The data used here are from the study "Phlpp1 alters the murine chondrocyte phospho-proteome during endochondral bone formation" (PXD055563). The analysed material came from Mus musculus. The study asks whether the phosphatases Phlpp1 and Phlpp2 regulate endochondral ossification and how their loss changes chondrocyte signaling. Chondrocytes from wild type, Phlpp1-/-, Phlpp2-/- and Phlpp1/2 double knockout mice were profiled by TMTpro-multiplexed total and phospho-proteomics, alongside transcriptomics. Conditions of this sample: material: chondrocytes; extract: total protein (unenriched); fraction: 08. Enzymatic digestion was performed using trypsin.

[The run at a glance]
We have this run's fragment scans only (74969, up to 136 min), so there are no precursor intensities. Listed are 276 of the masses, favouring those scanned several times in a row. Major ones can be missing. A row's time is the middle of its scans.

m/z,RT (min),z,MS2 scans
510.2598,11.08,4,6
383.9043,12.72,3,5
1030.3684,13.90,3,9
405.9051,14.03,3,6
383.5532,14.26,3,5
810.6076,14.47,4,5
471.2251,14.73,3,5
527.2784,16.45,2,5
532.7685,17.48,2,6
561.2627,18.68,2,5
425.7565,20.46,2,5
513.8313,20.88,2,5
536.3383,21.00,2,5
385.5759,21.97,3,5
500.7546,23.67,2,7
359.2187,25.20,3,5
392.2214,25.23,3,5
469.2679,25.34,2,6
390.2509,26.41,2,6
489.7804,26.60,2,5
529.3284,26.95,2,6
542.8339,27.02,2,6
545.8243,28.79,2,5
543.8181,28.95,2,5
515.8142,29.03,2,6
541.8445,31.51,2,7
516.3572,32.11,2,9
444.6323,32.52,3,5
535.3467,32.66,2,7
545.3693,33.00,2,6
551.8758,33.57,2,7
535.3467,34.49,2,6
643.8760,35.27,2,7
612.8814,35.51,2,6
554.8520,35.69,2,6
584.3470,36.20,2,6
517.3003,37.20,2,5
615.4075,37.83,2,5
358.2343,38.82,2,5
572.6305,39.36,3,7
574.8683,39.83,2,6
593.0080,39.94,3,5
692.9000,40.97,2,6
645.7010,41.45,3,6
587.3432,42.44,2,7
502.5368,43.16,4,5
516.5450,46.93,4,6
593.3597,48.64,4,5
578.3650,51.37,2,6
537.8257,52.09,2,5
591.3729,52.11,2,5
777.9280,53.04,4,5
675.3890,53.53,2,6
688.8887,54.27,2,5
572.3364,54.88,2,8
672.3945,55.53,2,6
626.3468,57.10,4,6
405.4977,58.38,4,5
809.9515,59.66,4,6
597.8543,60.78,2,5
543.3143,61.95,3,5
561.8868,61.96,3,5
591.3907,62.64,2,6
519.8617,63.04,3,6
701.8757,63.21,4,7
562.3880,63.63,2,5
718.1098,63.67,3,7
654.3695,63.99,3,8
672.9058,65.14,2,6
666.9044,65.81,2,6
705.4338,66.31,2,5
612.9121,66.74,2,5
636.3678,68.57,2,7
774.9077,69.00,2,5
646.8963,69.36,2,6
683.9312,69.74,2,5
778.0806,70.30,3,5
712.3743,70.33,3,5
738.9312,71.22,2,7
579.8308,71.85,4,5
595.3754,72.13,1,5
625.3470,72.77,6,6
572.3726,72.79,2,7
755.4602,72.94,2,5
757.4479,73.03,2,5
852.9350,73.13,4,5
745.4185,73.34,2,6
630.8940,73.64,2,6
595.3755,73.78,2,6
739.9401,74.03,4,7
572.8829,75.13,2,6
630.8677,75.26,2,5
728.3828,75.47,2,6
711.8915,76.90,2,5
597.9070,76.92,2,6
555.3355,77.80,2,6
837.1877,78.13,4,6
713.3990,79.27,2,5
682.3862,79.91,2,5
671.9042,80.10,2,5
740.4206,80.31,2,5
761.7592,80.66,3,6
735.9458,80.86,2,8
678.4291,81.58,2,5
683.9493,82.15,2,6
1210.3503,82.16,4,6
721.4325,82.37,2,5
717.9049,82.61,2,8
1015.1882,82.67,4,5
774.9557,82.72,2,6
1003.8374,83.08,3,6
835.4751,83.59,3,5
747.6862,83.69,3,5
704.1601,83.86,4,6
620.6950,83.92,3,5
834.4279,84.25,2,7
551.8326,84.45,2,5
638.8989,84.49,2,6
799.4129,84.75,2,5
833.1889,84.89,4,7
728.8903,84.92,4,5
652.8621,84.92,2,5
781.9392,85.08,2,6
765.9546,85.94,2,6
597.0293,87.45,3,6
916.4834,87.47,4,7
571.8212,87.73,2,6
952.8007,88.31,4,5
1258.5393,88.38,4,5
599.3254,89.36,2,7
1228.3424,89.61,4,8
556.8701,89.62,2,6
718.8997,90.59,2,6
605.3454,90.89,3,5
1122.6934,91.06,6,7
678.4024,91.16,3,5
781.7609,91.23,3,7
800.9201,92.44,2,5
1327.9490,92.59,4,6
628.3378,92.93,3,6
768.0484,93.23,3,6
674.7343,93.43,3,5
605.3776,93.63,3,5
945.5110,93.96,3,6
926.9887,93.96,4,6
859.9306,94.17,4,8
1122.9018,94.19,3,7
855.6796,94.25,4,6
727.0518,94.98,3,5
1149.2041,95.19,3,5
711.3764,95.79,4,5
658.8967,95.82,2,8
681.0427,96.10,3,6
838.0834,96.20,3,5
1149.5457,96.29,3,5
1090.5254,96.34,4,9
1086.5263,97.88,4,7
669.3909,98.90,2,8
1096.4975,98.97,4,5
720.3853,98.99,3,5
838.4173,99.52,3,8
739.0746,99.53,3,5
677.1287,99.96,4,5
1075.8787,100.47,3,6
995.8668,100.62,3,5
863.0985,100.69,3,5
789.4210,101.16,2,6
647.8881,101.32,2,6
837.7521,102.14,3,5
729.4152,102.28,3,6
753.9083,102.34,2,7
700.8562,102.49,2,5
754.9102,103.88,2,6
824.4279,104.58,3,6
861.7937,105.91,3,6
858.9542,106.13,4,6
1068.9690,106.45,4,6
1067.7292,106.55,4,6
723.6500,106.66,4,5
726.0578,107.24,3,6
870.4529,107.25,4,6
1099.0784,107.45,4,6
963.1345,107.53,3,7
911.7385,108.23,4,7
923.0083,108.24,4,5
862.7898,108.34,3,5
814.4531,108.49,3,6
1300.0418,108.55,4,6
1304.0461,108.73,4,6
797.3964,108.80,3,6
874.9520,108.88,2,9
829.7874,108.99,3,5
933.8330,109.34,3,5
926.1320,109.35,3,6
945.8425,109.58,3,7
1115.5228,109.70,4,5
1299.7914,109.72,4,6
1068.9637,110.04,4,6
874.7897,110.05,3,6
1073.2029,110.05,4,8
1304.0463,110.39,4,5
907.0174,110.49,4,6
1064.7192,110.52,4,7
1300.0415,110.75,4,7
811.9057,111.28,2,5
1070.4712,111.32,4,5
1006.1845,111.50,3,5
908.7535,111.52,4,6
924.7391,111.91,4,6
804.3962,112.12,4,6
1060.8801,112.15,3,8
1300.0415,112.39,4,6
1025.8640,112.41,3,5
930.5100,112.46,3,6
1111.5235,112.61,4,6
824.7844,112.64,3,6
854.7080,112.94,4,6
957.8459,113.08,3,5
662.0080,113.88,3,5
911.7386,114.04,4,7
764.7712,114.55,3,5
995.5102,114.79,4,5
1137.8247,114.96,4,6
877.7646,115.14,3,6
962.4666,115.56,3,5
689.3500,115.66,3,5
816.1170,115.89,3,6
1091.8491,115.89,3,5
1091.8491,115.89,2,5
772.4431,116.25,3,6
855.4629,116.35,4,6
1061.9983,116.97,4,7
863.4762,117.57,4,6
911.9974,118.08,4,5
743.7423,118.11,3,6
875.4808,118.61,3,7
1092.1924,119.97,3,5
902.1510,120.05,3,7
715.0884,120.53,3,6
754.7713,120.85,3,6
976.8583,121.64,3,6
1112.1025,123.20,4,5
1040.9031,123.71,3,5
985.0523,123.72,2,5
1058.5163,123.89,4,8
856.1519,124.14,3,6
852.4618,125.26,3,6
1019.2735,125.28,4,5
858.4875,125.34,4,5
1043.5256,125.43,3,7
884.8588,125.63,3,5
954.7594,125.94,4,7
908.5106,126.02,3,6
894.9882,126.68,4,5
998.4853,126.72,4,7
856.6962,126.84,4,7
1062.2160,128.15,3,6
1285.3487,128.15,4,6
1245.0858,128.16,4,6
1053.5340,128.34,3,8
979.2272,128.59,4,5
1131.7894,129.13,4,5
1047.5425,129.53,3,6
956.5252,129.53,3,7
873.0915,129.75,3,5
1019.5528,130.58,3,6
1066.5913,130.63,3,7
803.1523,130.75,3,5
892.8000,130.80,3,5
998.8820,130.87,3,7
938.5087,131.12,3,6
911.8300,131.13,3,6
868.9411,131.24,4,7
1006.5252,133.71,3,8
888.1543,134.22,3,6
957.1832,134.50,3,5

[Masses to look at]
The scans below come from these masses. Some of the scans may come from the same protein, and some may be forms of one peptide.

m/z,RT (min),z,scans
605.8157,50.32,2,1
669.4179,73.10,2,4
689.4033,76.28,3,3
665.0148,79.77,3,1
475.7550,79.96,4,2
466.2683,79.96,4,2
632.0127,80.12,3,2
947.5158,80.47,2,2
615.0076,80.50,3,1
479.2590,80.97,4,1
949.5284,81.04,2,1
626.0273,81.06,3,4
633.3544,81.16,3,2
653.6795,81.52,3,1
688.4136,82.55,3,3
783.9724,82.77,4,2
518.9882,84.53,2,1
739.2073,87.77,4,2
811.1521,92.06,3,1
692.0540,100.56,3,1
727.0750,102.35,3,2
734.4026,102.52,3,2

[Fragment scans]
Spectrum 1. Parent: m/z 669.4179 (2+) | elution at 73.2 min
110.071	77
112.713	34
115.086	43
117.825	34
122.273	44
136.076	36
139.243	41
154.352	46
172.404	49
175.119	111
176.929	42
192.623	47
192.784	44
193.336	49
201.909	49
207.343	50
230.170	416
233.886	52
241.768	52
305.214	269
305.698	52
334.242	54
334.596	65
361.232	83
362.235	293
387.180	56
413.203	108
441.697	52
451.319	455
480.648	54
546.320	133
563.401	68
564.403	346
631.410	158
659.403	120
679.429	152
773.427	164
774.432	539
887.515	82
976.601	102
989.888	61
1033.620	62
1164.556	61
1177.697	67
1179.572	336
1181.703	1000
Annotated peaks: 774.432 [b_5]; 451.319 [y_1]; 564.403 [y_2]; 362.235 [b_1]; 305.214 [whole tag]; 631.410 [a_4]; 679.429 [y_3]; 546.320 [b_3]; 659.403 [b_4]; 413.203 [int PSLD]; 976.601 [y_6]; 887.515 [b_6]; 334.242 [a_1]
Suggested sequence: (+304.21)-GPSLDIK(+304.21)
Confidence in the match: 95%
Protein: AHNAK nucleoprotein (Ahnak, E9Q616)

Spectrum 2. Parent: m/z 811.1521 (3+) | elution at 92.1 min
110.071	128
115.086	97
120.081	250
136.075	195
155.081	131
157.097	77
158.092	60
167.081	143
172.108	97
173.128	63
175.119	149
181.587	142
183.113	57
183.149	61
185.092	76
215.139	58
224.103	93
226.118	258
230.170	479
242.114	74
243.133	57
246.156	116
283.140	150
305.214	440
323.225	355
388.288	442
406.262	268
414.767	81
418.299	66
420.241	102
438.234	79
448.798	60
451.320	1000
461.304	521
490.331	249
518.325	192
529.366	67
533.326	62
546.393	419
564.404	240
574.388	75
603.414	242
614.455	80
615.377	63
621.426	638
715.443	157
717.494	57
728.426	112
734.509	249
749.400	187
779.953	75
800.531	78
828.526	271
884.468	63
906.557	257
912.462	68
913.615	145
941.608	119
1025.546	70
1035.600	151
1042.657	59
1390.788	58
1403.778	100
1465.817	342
Annotated peaks: 451.320 [y_1]; 621.426 [y_3]; 305.214 [whole tag]; 546.393 [b_2]; 828.526 [b_5]; 906.557 [y_6]; 734.509 [y_4]; 603.414 [b_3]; 564.404 [y_2]; 715.443 [int K(+304.21)GPQ]; 1035.600 [y_7]; 283.140 [int GPQ]; 913.615 [a_6]; 941.608 [b_6]; 224.103 [int GPS-H2O]; 414.767 [b_5++]; 800.531 [a_5]; 242.114 [int GPS]; 529.366 [b_2-NH3]; 1042.657 [b_7]
Suggested sequence: LK(+304.21)GPQITGPSLEGDLGLK(+304.21)
Confidence in the match: 99%
Protein: AHNAK nucleoprotein (Ahnak, E9Q616)

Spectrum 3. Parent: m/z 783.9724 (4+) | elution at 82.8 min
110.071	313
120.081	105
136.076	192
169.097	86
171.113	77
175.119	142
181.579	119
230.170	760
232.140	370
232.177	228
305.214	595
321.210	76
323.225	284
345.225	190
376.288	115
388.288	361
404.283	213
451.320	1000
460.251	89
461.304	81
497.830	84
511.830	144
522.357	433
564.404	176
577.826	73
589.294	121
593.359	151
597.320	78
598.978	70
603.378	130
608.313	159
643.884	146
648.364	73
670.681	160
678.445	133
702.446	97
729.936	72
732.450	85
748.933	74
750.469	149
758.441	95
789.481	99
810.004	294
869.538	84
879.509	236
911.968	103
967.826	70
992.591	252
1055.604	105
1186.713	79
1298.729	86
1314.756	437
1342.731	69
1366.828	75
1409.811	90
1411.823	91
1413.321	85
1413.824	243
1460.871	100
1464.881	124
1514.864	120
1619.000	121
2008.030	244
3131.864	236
Annotated peaks: 451.320 [y_1]; 305.214 [whole tag]; 1314.756 [b_6]; 810.004 [y_9++]; 992.591 [y_6]; 1413.824 [b_7]; 879.509 [y_5]; 404.283 [b_1]; 136.076 [immonium Y]; 564.404 [y_2]; 593.359 [b_5++]; 750.469 [y_4]; 511.830 [b_4++]; 1619.000 [y_9]; 1514.864 [b_8]; 376.288 [a_1]; 869.538 [int PPK(+304.21)LE]; 748.933 [b_8-H2O++]
Suggested sequence: (+304.21)-VK(+304.21)GEYEVTPPK(+304.21)LEGELK(+304.21)
Confidence in the match: 99%
Protein: AHNAK nucleoprotein (Ahnak, E9Q616)

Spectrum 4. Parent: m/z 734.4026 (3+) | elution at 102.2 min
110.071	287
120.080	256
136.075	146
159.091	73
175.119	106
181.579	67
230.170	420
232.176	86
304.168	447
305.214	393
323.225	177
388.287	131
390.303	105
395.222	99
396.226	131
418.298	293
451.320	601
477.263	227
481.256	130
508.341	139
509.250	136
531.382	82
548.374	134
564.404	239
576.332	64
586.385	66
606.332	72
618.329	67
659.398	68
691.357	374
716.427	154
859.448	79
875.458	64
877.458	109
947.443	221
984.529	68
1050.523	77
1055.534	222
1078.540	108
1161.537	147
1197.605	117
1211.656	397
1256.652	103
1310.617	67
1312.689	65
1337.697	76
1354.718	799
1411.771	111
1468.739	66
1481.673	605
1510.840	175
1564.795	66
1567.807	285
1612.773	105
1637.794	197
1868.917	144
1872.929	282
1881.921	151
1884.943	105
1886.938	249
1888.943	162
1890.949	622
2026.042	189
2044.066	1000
Annotated peaks: 451.320 [y_1]; 1211.656 [y_8]; 305.214 [whole tag]; 691.357 [b_4]; 564.404 [y_2]; 477.263 [b_2]; 1637.794 [b_13]; 1510.840 [y_11]; 1411.771 [y_10]; 877.458 [b_6]; 859.448 [b_6-H2O]; 606.332 [y_8++]; 576.332 [b_3]
Suggested sequence: (+304.21)-GDVDVSIPNIEGDLK(+304.21), carrying a sodium ion in place of a proton (+21.982 Da) at an undetermined site
Confidence in the match: 90%
Protein: AHNAK nucleoprotein (Ahnak, E9Q616)

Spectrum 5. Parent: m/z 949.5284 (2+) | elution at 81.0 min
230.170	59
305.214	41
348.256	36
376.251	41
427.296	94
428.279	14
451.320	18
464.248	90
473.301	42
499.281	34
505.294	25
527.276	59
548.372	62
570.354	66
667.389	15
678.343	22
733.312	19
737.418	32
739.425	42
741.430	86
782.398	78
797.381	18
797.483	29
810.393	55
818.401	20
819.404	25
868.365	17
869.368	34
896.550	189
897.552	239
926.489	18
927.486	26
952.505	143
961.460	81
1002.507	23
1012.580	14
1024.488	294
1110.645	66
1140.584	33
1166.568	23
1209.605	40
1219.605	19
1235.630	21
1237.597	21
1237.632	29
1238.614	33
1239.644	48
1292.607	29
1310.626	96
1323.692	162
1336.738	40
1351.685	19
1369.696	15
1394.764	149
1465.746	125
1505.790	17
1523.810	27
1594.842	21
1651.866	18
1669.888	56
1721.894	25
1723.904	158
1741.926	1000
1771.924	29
Annotated peaks: none made
Suggested sequence: unidentified

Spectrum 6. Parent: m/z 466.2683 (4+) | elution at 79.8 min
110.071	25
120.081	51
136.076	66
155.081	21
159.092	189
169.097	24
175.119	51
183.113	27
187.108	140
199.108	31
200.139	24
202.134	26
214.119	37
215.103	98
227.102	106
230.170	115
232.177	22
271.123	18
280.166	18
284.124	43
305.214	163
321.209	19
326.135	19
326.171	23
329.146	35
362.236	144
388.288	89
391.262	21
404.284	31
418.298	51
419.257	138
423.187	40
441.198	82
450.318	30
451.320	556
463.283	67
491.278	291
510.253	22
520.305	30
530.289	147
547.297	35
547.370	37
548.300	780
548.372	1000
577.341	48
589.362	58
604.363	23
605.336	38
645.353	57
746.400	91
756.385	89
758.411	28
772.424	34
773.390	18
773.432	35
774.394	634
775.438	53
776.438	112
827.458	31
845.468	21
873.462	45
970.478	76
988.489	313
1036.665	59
Annotated peaks: 548.372 [y_2]; 548.300 [b_3]; 774.394 [b_5]; 451.320 [y_1]; 988.489 [b_7]; 491.278 [b_2]; 305.214 [whole tag]; 530.289 [b_3-H2O]; 362.236 [b_1]; 187.108 [int VD-CO]; 227.102 [int PE]; 215.103 [int VD]; 746.400 [a_5]; 756.385 [b_5-H2O]; 441.198 [int PEVD]; 970.478 [b_7-H2O]; 463.283 [a_2]; 645.353 [b_4]; 873.462 [b_6]; 284.124 [int EGP]; 214.119 [int VN]; 329.146 [int DVN]; 199.108 [int PE-CO]; 520.305 [a_3]; 326.171 [int PEV]; 845.468 [a_6]; 155.081 [int GP]
Suggested sequence: (+304.21)-GEGPEVDVNLPK(+304.21)
Confidence in the match: 99%
Protein: AHNAK nucleoprotein (Ahnak, E9Q616)

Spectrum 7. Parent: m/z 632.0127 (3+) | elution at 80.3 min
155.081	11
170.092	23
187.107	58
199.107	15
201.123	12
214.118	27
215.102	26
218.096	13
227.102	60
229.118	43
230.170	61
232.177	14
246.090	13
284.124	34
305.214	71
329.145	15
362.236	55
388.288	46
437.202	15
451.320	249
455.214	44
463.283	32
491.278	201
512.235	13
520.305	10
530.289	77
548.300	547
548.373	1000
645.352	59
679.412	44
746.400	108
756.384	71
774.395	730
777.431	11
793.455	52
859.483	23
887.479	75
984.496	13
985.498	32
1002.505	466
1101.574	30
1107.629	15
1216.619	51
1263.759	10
Annotated peaks: 548.373 [y_2]; 774.395 [b_5]; 548.300 [b_3]; 1002.505 [b_7]; 451.320 [y_1]; 491.278 [b_2]; 746.400 [a_5]; 530.289 [b_3-H2O]; 887.479 [b_6]; 756.384 [b_5-H2O]; 305.214 [whole tag]; 227.102 [int PE]; 645.352 [b_4]; 187.107 [int DV-CO]; 362.236 [b_1]; 793.455 [y_4]; 455.214 [int PELD]; 679.412 [y_3]; 229.118 [int LD]; 284.124 [int EGP]; 463.283 [a_2]; 1101.574 [b_8]; 214.118 [int VN]; 215.102 [int DV]; 859.483 [a_6]; 329.145 [int DVN]; 199.107 [int PE-CO]; 246.090 [int NM]; 218.096 [int NM-CO]; 984.496 [b_7-H2O]; 201.123 [int LD-CO]; 155.081 [int GP]; 520.305 [a_3]
Suggested sequence: (+304.21)-GEGPELDVNMPK(+304.21)
Confidence in the match: 99%
Protein: AHNAK nucleoprotein (Ahnak, E9Q616)

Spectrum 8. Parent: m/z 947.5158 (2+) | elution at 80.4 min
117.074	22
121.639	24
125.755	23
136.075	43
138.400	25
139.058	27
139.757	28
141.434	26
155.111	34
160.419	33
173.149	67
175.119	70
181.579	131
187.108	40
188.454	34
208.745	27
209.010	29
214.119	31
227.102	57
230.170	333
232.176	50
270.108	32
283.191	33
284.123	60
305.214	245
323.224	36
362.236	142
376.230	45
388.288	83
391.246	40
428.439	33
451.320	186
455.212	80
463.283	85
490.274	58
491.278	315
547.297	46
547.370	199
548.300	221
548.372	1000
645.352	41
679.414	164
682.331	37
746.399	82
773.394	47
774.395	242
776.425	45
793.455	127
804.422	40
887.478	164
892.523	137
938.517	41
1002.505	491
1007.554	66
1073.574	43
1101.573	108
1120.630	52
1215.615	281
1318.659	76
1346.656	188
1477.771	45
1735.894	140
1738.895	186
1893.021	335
The same neutral mass as scan 7, in a different charge state and at about the same time. Shared peaks include that scan's b_5, b_6, b_7, b_8, y_1, y_2, y_3 and y_4.
Annotated peaks: 548.372 [y_2]; 1002.505 [b_7]; 491.278 [b_2]; 1215.615 [b_9]; 305.214 [whole tag]; 774.395 [b_5]; 548.300 [b_3]; 1346.656 [b_10]; 451.320 [y_1]; 679.414 [y_3]; 887.478 [b_6]; 362.236 [b_1]; 892.523 [y_5]; 793.455 [y_4]; 1101.573 [b_8]; 463.283 [a_2]; 746.399 [a_5]; 455.212 [int PELD]; 1318.659 [a_10]; 1007.554 [y_6]; 284.123 [int EGP]; 227.102 [int PE]; 1120.630 [y_7]; 776.425 [y_4-NH3]; 1073.574 [a_8]; 645.352 [b_4]; 938.517 [prec-H2O++]; 214.119 [int VN]
Suggested sequence: (+304.21)-GEGPELDVNMPK(+304.21)
Confidence in the match: 99%
Protein: AHNAK nucleoprotein (Ahnak, E9Q616)

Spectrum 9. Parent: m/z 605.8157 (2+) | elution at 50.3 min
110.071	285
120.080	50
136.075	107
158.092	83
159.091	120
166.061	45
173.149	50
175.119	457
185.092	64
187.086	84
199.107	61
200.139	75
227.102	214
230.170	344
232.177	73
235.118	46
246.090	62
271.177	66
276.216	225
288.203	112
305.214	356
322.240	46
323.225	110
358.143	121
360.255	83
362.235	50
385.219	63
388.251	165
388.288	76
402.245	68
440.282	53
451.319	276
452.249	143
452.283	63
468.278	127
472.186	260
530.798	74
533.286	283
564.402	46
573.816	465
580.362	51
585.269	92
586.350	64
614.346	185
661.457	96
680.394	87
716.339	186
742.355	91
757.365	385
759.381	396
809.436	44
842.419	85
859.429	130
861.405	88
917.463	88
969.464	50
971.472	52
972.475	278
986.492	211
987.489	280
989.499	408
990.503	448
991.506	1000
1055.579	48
Annotated peaks: 573.816 [prec-CH4SO++]; 175.119 [y_1]; 759.381 [y_6]; 305.214 [whole tag]; 533.286 [y_4]; 614.346 [b_3-CH4SO]; 452.249 [b_1]; 859.429 [b_5-CH4SO]; 288.203 [y_2]; 742.355 [y_6-NH3]; 158.092 [y_1-NH3]; 402.245 [y_3]; 271.177 [y_2-NH3]; 385.219 [y_3-NH3]
Suggested sequence: (+304.21)-M(+15.99)PEMNIR
Confidence in the match: 99%
Protein: AHNAK nucleoprotein (Ahnak, E9Q616)

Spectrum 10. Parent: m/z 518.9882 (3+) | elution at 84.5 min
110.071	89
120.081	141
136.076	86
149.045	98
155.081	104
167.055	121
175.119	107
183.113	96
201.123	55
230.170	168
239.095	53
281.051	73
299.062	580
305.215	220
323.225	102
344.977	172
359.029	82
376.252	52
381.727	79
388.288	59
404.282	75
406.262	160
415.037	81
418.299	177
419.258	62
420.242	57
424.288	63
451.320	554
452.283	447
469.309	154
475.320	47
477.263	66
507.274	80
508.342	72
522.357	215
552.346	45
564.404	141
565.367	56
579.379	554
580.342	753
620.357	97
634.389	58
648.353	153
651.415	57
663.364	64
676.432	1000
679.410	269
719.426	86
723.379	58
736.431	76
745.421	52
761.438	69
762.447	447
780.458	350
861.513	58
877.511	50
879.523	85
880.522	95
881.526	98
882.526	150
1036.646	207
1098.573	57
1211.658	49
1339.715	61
Annotated peaks: 676.432 [y_4]; 580.342 [b_2]; 451.320 [y_1]; 579.379 [y_3]; 762.447 [b_4-H2O]; 452.283 [b_1]; 780.458 [b_4]; 679.410 [b_3]; 305.215 [whole tag]; 522.357 [y_2]; 120.081 [immonium F]; 155.081 [int PG]; 881.526 [b_5 M+2]; 183.113 [int VT-H2O]; 880.522 [b_5 M+1]; 879.523 [b_5]; 424.288 [a_1]; 861.513 [b_5-H2O]; 651.415 [a_3]; 201.123 [int VT]; 552.346 [y_8++]
Suggested sequence: (+304.21)-FQVTVPGAK(+304.21)
Confidence in the match: 99%
Protein: AHNAK nucleoprotein (Ahnak, E9Q616)

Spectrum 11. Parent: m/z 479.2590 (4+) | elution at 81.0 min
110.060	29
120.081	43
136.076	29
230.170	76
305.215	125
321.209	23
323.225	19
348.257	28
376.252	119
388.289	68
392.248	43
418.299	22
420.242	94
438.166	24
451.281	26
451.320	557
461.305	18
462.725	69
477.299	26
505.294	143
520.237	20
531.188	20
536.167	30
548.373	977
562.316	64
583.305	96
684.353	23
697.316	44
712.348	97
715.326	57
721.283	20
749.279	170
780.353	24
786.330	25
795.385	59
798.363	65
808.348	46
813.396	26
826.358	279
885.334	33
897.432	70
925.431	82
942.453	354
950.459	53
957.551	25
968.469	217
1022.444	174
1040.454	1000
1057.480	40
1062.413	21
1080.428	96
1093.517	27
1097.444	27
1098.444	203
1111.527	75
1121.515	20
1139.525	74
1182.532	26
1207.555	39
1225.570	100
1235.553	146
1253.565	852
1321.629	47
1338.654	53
Annotated peaks: 1040.454 [b_7]; 548.373 [y_2]; 1253.565 [b_9]; 451.320 [y_1]; 826.358 [b_5]; 1022.444 [b_7-H2O]; 1235.553 [b_9-H2O]; 505.294 [b_2]; 305.215 [whole tag]; 376.252 [b_1]; 1225.570 [a_9]; 925.431 [b_6]; 1111.527 [a_8]; 1139.525 [b_8]; 897.432 [a_6]; 798.363 [a_5]; 562.316 [b_3]; 808.348 [b_5-H2O]; 348.257 [a_1]; 477.299 [a_2]; 1121.515 [b_8-H2O]
Suggested sequence: (+304.21)-AEGPEVDVNLPK(+304.21) plus a calcium ion in place of two protons (+37.947 Da), site not determined
Confidence in the match: 90%
Protein: AHNAK nucleoprotein (Ahnak, E9Q616)

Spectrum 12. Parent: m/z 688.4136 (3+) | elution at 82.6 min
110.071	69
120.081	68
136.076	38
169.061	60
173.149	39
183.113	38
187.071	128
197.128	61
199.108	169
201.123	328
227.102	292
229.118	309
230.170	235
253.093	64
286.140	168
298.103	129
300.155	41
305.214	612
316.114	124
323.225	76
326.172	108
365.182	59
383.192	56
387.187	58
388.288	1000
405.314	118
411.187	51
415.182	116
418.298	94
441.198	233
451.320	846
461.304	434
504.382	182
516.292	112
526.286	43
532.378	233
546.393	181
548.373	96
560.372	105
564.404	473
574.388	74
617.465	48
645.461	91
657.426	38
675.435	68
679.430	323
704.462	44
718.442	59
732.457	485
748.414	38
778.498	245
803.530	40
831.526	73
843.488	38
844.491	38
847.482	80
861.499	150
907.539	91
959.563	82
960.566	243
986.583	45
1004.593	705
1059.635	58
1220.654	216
Annotated peaks: 451.320 [y_1]; 1004.593 [y_6]; 305.214 [whole tag]; 732.457 [int GEIK(+304.21)]; 564.404 [y_2]; 201.123 [a_2]; 679.430 [y_3]; 229.118 [b_2]; 778.498 [y_4]; 960.566 [b_6]; 441.198 [int PEVD]; 546.393 [y_2-H2O]; 286.140 [b_3]; 298.103 [int EGE-H2O]; 316.114 [int EGE]; 415.182 [b_4]; 326.172 [int VPE]; 645.461 [int IK(+304.21)V]; 907.539 [y_5]; 675.435 [int EIK(+304.21)]; 1059.635 [b_7]; 387.187 [a_4]; 986.583 [y_6-H2O]; 300.155 [int GEI]; 657.426 [int EIK(+304.21)-H2O]
Suggested sequence: VEGEIK(+304.21)VPEVDIK(+304.21)
Confidence in the match: 99%
Protein: AHNAK nucleoprotein (Ahnak, E9Q616)

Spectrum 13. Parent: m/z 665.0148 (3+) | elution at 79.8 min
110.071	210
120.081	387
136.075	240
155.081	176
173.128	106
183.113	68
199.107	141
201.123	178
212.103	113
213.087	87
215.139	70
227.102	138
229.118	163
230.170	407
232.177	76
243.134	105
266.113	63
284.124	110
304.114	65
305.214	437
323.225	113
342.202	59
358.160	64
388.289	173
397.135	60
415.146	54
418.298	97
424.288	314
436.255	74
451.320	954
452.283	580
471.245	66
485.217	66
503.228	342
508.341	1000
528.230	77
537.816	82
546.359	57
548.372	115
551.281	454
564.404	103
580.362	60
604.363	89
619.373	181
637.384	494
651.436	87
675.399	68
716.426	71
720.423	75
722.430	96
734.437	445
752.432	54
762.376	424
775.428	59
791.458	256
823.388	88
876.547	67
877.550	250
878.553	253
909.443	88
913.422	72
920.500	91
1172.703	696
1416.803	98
Annotated peaks: 508.341 [y_2]; 451.320 [y_1]; 637.384 [y_3]; 551.281 [y_13+++]; 734.437 [y_4]; 305.214 [whole tag]; 791.458 [y_5]; 619.373 [y_3-H2O]; 201.123 [a_2]; 229.118 [b_2]; 284.124 [int EGP]; 920.500 [y_6]; 716.426 [y_4-H2O]; 471.245 [b_4]; 304.114 [int TSD]; 358.160 [int DIE]; 266.113 [int EGP-H2O]; 342.202 [b_3]
Suggested sequence: LDIETSDVSLEGPEGK(+304.21)
Confidence in the match: 99%
Protein: AHNAK nucleoprotein (Ahnak, E9Q616)

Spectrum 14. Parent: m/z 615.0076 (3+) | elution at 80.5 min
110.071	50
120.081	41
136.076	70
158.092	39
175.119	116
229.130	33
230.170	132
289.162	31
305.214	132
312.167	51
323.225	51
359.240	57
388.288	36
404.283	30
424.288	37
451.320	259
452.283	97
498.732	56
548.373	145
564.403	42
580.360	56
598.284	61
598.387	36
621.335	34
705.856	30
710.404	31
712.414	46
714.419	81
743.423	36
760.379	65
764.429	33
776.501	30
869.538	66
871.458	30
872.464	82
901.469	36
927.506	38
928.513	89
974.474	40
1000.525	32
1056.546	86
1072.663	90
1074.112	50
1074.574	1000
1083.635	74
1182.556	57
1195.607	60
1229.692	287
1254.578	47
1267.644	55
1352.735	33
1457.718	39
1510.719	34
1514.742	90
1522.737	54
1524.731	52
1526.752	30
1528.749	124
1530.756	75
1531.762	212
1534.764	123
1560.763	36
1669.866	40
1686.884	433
Annotated peaks: none made
Suggested sequence: unidentified

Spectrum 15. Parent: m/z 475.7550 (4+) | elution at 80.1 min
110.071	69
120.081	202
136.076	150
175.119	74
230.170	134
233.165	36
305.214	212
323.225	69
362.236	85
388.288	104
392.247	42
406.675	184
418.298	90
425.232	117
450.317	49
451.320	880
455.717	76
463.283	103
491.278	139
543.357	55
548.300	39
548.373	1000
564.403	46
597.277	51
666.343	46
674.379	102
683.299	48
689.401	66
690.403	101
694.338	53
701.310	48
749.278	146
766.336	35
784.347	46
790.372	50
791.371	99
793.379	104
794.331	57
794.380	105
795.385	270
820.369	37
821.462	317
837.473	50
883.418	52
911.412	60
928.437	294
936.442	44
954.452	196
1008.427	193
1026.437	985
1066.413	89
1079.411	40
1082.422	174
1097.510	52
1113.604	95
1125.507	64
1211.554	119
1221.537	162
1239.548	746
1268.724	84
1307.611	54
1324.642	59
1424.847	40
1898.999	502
Against scan 6, the neutral mass is about 37.95 Da heavier. Recurring here: scan 6's b_1, b_2, b_3, y_1 and y_2. Moved by the same mass: that scan's b_6 to 911.412, b_7 to 1026.437.
Annotated peaks: 548.373 [y_2]; 1026.437 [b_7]; 451.320 [y_1]; 1239.548 [b_9]; 305.214 [whole tag]; 1008.427 [b_7-H2O]; 1221.537 [b_9-H2O]; 491.278 [b_2]; 1211.554 [a_9]; 463.283 [a_2]; 362.236 [b_1]; 1125.507 [b_8]; 911.412 [b_6]; 794.331 [b_5-H2O]; 1097.510 [a_8]; 883.418 [a_6]; 548.300 [b_3]
Suggested sequence: (+304.21)-GEGPEVDVNLPK(+304.21), carrying a calcium ion in place of two protons (+37.947 Da) at an undetermined site
Confidence in the match: 90%
Protein: AHNAK nucleoprotein (Ahnak, E9Q616)

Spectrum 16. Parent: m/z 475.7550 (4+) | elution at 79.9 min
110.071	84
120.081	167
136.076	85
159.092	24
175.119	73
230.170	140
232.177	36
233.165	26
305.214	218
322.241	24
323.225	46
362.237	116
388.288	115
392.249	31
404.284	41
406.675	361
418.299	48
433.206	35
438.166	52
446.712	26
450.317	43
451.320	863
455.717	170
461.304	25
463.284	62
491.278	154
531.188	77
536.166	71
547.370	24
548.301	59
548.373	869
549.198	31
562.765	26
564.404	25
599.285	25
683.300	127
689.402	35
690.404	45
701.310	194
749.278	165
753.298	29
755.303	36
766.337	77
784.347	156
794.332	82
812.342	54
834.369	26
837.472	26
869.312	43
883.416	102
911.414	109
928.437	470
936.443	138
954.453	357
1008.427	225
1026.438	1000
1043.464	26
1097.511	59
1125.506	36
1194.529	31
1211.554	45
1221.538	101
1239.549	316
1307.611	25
The same precursor as scan 15 and at about the same time. The peaks in common include scan 15's b_2, b_3, b_6, b_7, b_8, b_9, y_1 and y_2.
Annotated peaks: 1026.438 [b_7]; 548.373 [y_2]; 451.320 [y_1]; 1239.549 [b_9]; 1008.427 [b_7-H2O]; 305.214 [whole tag]; 784.347 [a_5]; 491.278 [b_2]; 362.237 [b_1]; 911.414 [b_6]; 883.416 [a_6]; 1221.538 [b_9-H2O]; 794.332 [b_5-H2O]; 463.284 [a_2]; 1097.511 [a_8]; 548.301 [b_3]; 812.342 [b_5]; 1211.554 [a_9]; 1125.506 [b_8]
Suggested sequence: (+304.21)-GEGPEVDVNLPK(+304.21) plus a calcium ion in place of two protons (+37.947 Da), site not determined
Confidence in the match: 90%
Protein: AHNAK nucleoprotein (Ahnak, E9Q616)

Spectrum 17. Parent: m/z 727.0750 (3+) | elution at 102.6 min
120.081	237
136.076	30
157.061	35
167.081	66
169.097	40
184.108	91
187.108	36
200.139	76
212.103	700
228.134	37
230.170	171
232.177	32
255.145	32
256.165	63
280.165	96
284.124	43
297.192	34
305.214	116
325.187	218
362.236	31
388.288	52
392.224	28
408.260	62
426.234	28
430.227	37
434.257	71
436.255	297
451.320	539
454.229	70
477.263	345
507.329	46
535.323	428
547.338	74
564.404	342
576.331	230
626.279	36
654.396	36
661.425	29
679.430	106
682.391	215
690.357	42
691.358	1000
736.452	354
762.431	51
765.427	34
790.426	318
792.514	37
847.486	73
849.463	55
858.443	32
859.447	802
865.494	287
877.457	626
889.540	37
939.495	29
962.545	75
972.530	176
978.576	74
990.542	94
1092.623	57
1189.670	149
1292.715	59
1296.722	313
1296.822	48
Against scan 4, the neutral mass is about 21.98 Da lighter. Shared peaks include that scan's b_2, b_3, b_4, b_6, y_1 and y_2. Shifted by that mass: that scan's y_8 to 1189.670.
Annotated peaks: 691.358 [b_4]; 859.447 [b_6-H2O]; 212.103 [int PN]; 877.457 [b_6]; 451.320 [y_1]; 736.452 [y_4]; 477.263 [b_2]; 564.404 [y_2]; 790.426 [b_5]; 1296.722 [b_10-H2O]; 865.494 [y_5]; 576.331 [b_3]; 325.187 [int IPN]; 972.530 [b_7-H2O]; 1189.670 [y_8]; 305.214 [whole tag]; 679.430 [y_3]; 990.542 [b_7]; 184.108 [int PN-CO]; 200.139 [int NI-CO]; 962.545 [a_7]; 978.576 [y_6]; 847.486 [y_5-H2O]; 454.229 [int PNIE]; 1092.623 [y_7]; 849.463 [a_6]; 762.431 [a_5]; 169.097 [int VS-H2O]; 228.134 [int NI]; 626.279 [int PNIEGD]; 187.108 [int VS]; 362.236 [b_1]; 661.425 [y_3-H2O]
Suggested sequence: (+304.21)-GDVDVSIPNIEGDLK(+304.21)
Confidence in the match: 99%
Protein: AHNAK nucleoprotein (Ahnak, E9Q616)

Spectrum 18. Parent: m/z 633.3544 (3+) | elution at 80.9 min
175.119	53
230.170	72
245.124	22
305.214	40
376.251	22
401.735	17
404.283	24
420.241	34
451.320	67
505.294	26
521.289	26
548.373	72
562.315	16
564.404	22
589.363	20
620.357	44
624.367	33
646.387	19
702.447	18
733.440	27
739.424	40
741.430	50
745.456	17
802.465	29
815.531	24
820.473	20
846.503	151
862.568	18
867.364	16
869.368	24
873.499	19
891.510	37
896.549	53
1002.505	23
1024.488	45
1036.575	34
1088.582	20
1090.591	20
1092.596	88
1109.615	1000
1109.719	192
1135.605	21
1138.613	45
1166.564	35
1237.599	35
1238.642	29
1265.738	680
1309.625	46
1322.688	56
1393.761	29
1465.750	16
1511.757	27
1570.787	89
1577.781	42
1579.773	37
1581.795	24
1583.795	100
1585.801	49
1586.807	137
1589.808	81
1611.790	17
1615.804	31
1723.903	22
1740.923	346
Annotated peaks: 548.373 [y_2]; 451.320 [y_1]; 1024.488 [b_7]; 305.214 [whole tag]; 1237.599 [b_9]; 1393.761 [y_10]; 505.294 [b_2]; 376.251 [b_1]; 562.315 [b_3]
Suggested sequence: (+304.21)-AEGPEVDVNLPK(+304.21), carrying a sodium ion in place of a proton (+21.982 Da) at an undetermined site
Confidence in the match: 40%
Protein: AHNAK nucleoprotein (Ahnak, E9Q616), if the peptide is right

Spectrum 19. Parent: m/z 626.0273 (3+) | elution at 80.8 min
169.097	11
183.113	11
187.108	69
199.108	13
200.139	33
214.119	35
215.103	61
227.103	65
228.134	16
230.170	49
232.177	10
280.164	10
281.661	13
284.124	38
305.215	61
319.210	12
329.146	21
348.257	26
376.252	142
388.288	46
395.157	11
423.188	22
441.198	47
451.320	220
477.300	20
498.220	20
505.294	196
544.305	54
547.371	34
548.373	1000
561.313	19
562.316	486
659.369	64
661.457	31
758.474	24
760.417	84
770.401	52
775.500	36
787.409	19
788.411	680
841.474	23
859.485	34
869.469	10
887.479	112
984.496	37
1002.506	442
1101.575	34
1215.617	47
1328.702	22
Compared with scan 11, the neutral mass is about 37.95 Da lighter. Shared peaks include scan 11's b_1, b_2, b_3, y_1 and y_2. Shifted by that mass: that scan's b_5 to 788.411, b_6 to 887.479, b_7 to 1002.506, b_8 to 1101.575, b_9 to 1215.617.
Annotated peaks: 548.373 [y_2]; 788.411 [b_5]; 562.316 [b_3]; 1002.506 [b_7]; 451.320 [y_1]; 505.294 [b_2]; 376.252 [b_1]; 887.479 [b_6]; 760.417 [a_5]; 187.108 [int VD-CO]; 227.103 [int PE]; 659.369 [b_4]; 215.103 [int VD]; 305.215 [whole tag]; 544.305 [b_3-H2O]; 770.401 [b_5-H2O]; 1215.617 [b_9]; 441.198 [int PEVD]; 284.124 [int EGP]; 984.496 [b_7-H2O]; 775.500 [y_4]; 214.119 [int VN]; 859.485 [a_6]; 1101.575 [b_8]; 200.139 [int NL-CO]; 661.457 [y_3]; 348.257 [a_1]; 758.474 [y_4-NH3]; 1328.702 [b_10]; 329.146 [int DVN]; 477.300 [a_2]; 228.134 [int NL]; 199.108 [int PE-CO]; 869.469 [b_6-H2O]
Suggested sequence: (+304.21)-AEGPEVDVNLPK(+304.21)
Confidence in the match: 99%
Protein: AHNAK nucleoprotein (Ahnak, E9Q616)

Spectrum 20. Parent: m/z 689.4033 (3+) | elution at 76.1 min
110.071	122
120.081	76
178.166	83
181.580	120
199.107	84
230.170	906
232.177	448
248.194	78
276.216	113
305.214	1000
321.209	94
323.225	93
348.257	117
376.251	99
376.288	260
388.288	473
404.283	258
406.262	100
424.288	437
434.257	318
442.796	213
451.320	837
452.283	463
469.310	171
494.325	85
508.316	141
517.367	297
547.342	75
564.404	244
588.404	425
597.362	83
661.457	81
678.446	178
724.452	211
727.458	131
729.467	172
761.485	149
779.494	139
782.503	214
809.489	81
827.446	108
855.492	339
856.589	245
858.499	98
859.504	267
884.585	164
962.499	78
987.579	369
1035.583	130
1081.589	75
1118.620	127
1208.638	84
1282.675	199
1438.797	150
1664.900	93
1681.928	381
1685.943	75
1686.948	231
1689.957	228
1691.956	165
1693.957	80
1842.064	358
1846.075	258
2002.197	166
Annotated peaks: 305.214 [whole tag]; 451.320 [y_1]; 452.283 [b_1]; 424.288 [a_1]; 856.589 [a_2]; 564.404 [y_2]; 442.796 [b_2++]; 678.446 [y_3]; 884.585 [b_2]; 1438.797 [b_7-CH4SO]; 1035.583 [y_6]; 1118.620 [y_7-CH4SO]; 809.489 [y_4]; 120.081 [immonium F]
Suggested sequence: (+304.21)-FK(+304.21)M(+15.99)PEMNIK(+304.21)
Confidence in the match: 95%
Protein: AHNAK nucleoprotein (Ahnak, E9Q616)

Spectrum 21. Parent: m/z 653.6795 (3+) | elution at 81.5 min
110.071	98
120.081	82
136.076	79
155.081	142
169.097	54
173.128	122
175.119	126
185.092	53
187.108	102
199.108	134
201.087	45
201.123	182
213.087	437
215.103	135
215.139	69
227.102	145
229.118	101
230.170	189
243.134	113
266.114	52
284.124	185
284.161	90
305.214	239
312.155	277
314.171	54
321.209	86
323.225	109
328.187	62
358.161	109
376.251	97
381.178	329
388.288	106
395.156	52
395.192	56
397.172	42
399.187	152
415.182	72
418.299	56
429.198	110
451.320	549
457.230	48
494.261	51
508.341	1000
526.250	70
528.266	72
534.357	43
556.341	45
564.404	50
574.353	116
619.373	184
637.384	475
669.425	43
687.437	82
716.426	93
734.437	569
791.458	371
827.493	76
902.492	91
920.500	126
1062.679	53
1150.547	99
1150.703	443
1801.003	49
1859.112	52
Annotated peaks: 508.341 [y_2]; 734.437 [y_4]; 451.320 [y_1]; 637.384 [y_3]; 213.087 [int PD]; 791.458 [y_5]; 312.155 [int PDV]; 305.214 [whole tag]; 284.124 [int APD]; 619.373 [y_3-H2O]; 201.123 [int SI]; 399.187 [int PDVS]; 227.102 [int PE]; 155.081 [int GP]; 215.103 [b_2]; 199.108 [int PE-CO]; 920.500 [y_6]; 173.128 [int SI-CO]; 243.134 [int IE]; 429.198 [int DIEA]; 358.161 [int DIE]; 187.108 [a_2]; 229.118 [int DI]; 716.426 [y_4-H2O]; 902.492 [y_6-H2O]; 528.266 [b_5]; 215.139 [int IE-CO]; 328.187 [b_3]; 169.097 [int AP]; 314.171 [int IEA]; 185.092 [int PD-CO]; 457.230 [b_4]; 201.087 [int EA]
Suggested sequence: VDIEAPDVSIEGPEGK(+304.21)
Confidence in the match: 99%
Protein: AHNAK nucleoprotein (Ahnak, E9Q616)

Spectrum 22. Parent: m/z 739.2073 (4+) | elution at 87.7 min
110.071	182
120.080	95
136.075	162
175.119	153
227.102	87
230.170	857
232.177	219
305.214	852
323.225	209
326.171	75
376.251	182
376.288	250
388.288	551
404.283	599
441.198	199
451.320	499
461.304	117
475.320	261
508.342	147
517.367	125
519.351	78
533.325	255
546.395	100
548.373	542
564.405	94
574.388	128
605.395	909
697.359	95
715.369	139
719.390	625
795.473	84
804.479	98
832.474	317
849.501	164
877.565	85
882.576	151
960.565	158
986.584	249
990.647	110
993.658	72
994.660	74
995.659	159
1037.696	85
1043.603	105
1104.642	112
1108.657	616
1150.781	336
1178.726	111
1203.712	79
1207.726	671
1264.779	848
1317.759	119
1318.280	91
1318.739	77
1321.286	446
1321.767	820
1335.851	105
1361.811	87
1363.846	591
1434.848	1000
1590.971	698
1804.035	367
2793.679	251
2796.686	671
Annotated peaks: 605.395 [y_3]; 305.214 [whole tag]; 1264.779 [b_6]; 1590.971 [y_9]; 719.390 [b_4]; 404.283 [b_1]; 1363.846 [b_7]; 548.373 [y_2]; 451.320 [y_1]; 1804.035 [b_11]; 1150.781 [y_5]; 832.474 [b_5]; 533.325 [b_2]; 376.288 [a_1]; 986.584 [int PEVDIK(+304.21)]; 441.198 [int PEVD]; 1335.851 [a_7]; 804.479 [a_5]; 1037.696 [y_4]; 795.473 [b_9++]; 519.351 [y_4++]; 326.171 [int VPE]
Suggested sequence: (+304.21)-VEGEIK(+304.21)VPEVDIK(+304.21)GPK(+304.21)
Confidence in the match: 99%
Protein: AHNAK nucleoprotein (Ahnak, E9Q616)

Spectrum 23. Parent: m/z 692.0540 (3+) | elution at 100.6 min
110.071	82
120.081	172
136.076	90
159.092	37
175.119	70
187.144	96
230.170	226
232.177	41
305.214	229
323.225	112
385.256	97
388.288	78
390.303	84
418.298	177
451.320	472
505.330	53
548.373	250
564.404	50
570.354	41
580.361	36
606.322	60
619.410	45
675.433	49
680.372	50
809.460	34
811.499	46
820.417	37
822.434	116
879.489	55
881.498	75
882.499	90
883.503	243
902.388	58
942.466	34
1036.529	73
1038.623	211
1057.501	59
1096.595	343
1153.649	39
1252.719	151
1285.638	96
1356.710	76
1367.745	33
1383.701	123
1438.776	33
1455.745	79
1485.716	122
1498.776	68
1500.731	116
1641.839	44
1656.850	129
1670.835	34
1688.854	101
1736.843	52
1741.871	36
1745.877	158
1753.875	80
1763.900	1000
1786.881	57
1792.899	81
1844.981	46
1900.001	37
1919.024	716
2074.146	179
Annotated peaks: none made
Suggested sequence: unassigned

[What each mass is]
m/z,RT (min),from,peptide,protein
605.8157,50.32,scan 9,(+304.21)-M(+15.99)PEMNIR,Ahnak
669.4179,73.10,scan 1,(+304.21)-GPSLDIK(+304.21),Ahnak
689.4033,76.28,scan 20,(+304.21)-FK(+304.21)M(+15.99)PEMNIK(+304.21),Ahnak
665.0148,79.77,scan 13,LDIETSDVSLEGPEGK(+304.21),Ahnak
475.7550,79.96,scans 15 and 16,(+304.21)-GEGPEVDVNLPK(+304.21) with a calcium ion in place of two protons (+37.947 Da); the site is not settled,Ahnak
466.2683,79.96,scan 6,(+304.21)-GEGPEVDVNLPK(+304.21),Ahnak
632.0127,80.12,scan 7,(+304.21)-GEGPELDVNMPK(+304.21),Ahnak
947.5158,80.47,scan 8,(+304.21)-GEGPELDVNMPK(+304.21),Ahnak
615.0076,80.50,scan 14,no label,-
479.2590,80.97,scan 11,"(+304.21)-AEGPEVDVNLPK(+304.21) plus a calcium ion in place of two protons (+37.947 Da), site not determined",Ahnak
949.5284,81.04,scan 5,no label,-
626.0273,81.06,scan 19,(+304.21)-AEGPEVDVNLPK(+304.21),Ahnak
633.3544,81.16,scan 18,"(+304.21)-AEGPEVDVNLPK(+304.21) and a sodium ion in place of a proton (+21.982 Da), position not fixed by the fragments (only a guess)","Ahnak, if the peptide is right"
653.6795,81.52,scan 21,VDIEAPDVSIEGPEGK(+304.21),Ahnak
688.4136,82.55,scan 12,VEGEIK(+304.21)VPEVDIK(+304.21),Ahnak
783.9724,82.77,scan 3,(+304.21)-VK(+304.21)GEYEVTPPK(+304.21)LEGELK(+304.21),Ahnak
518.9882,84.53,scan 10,(+304.21)-FQVTVPGAK(+304.21),Ahnak
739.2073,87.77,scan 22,(+304.21)-VEGEIK(+304.21)VPEVDIK(+304.21)GPK(+304.21),Ahnak
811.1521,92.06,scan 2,LK(+304.21)GPQITGPSLEGDLGLK(+304.21),Ahnak
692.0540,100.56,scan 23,no label,-
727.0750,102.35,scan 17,(+304.21)-GDVDVSIPNIEGDLK(+304.21),Ahnak
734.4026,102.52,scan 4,(+304.21)-GDVDVSIPNIEGDLK(+304.21) + a sodium ion in place of a proton (+21.982 Da) (site open),Ahnak

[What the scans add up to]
- Scans 1, 2, 3, 4, 6, 7, 8, 9, 10, 11, 12, 13, 15, 16, 17, 19, 20, 21 and 22: 14 peptides of AHNAK nucleoprotein (Ahnak, E9Q616). These scans cover residues 246-254, 376-393, 712-728, 763-774, 807-813, 1012-1023, 1161-1176, 1308-1316, 1413-1428, 2590-2605, 2893-2904 and 2963-2984 of its 5656 residues. Scan 18 may belong here too.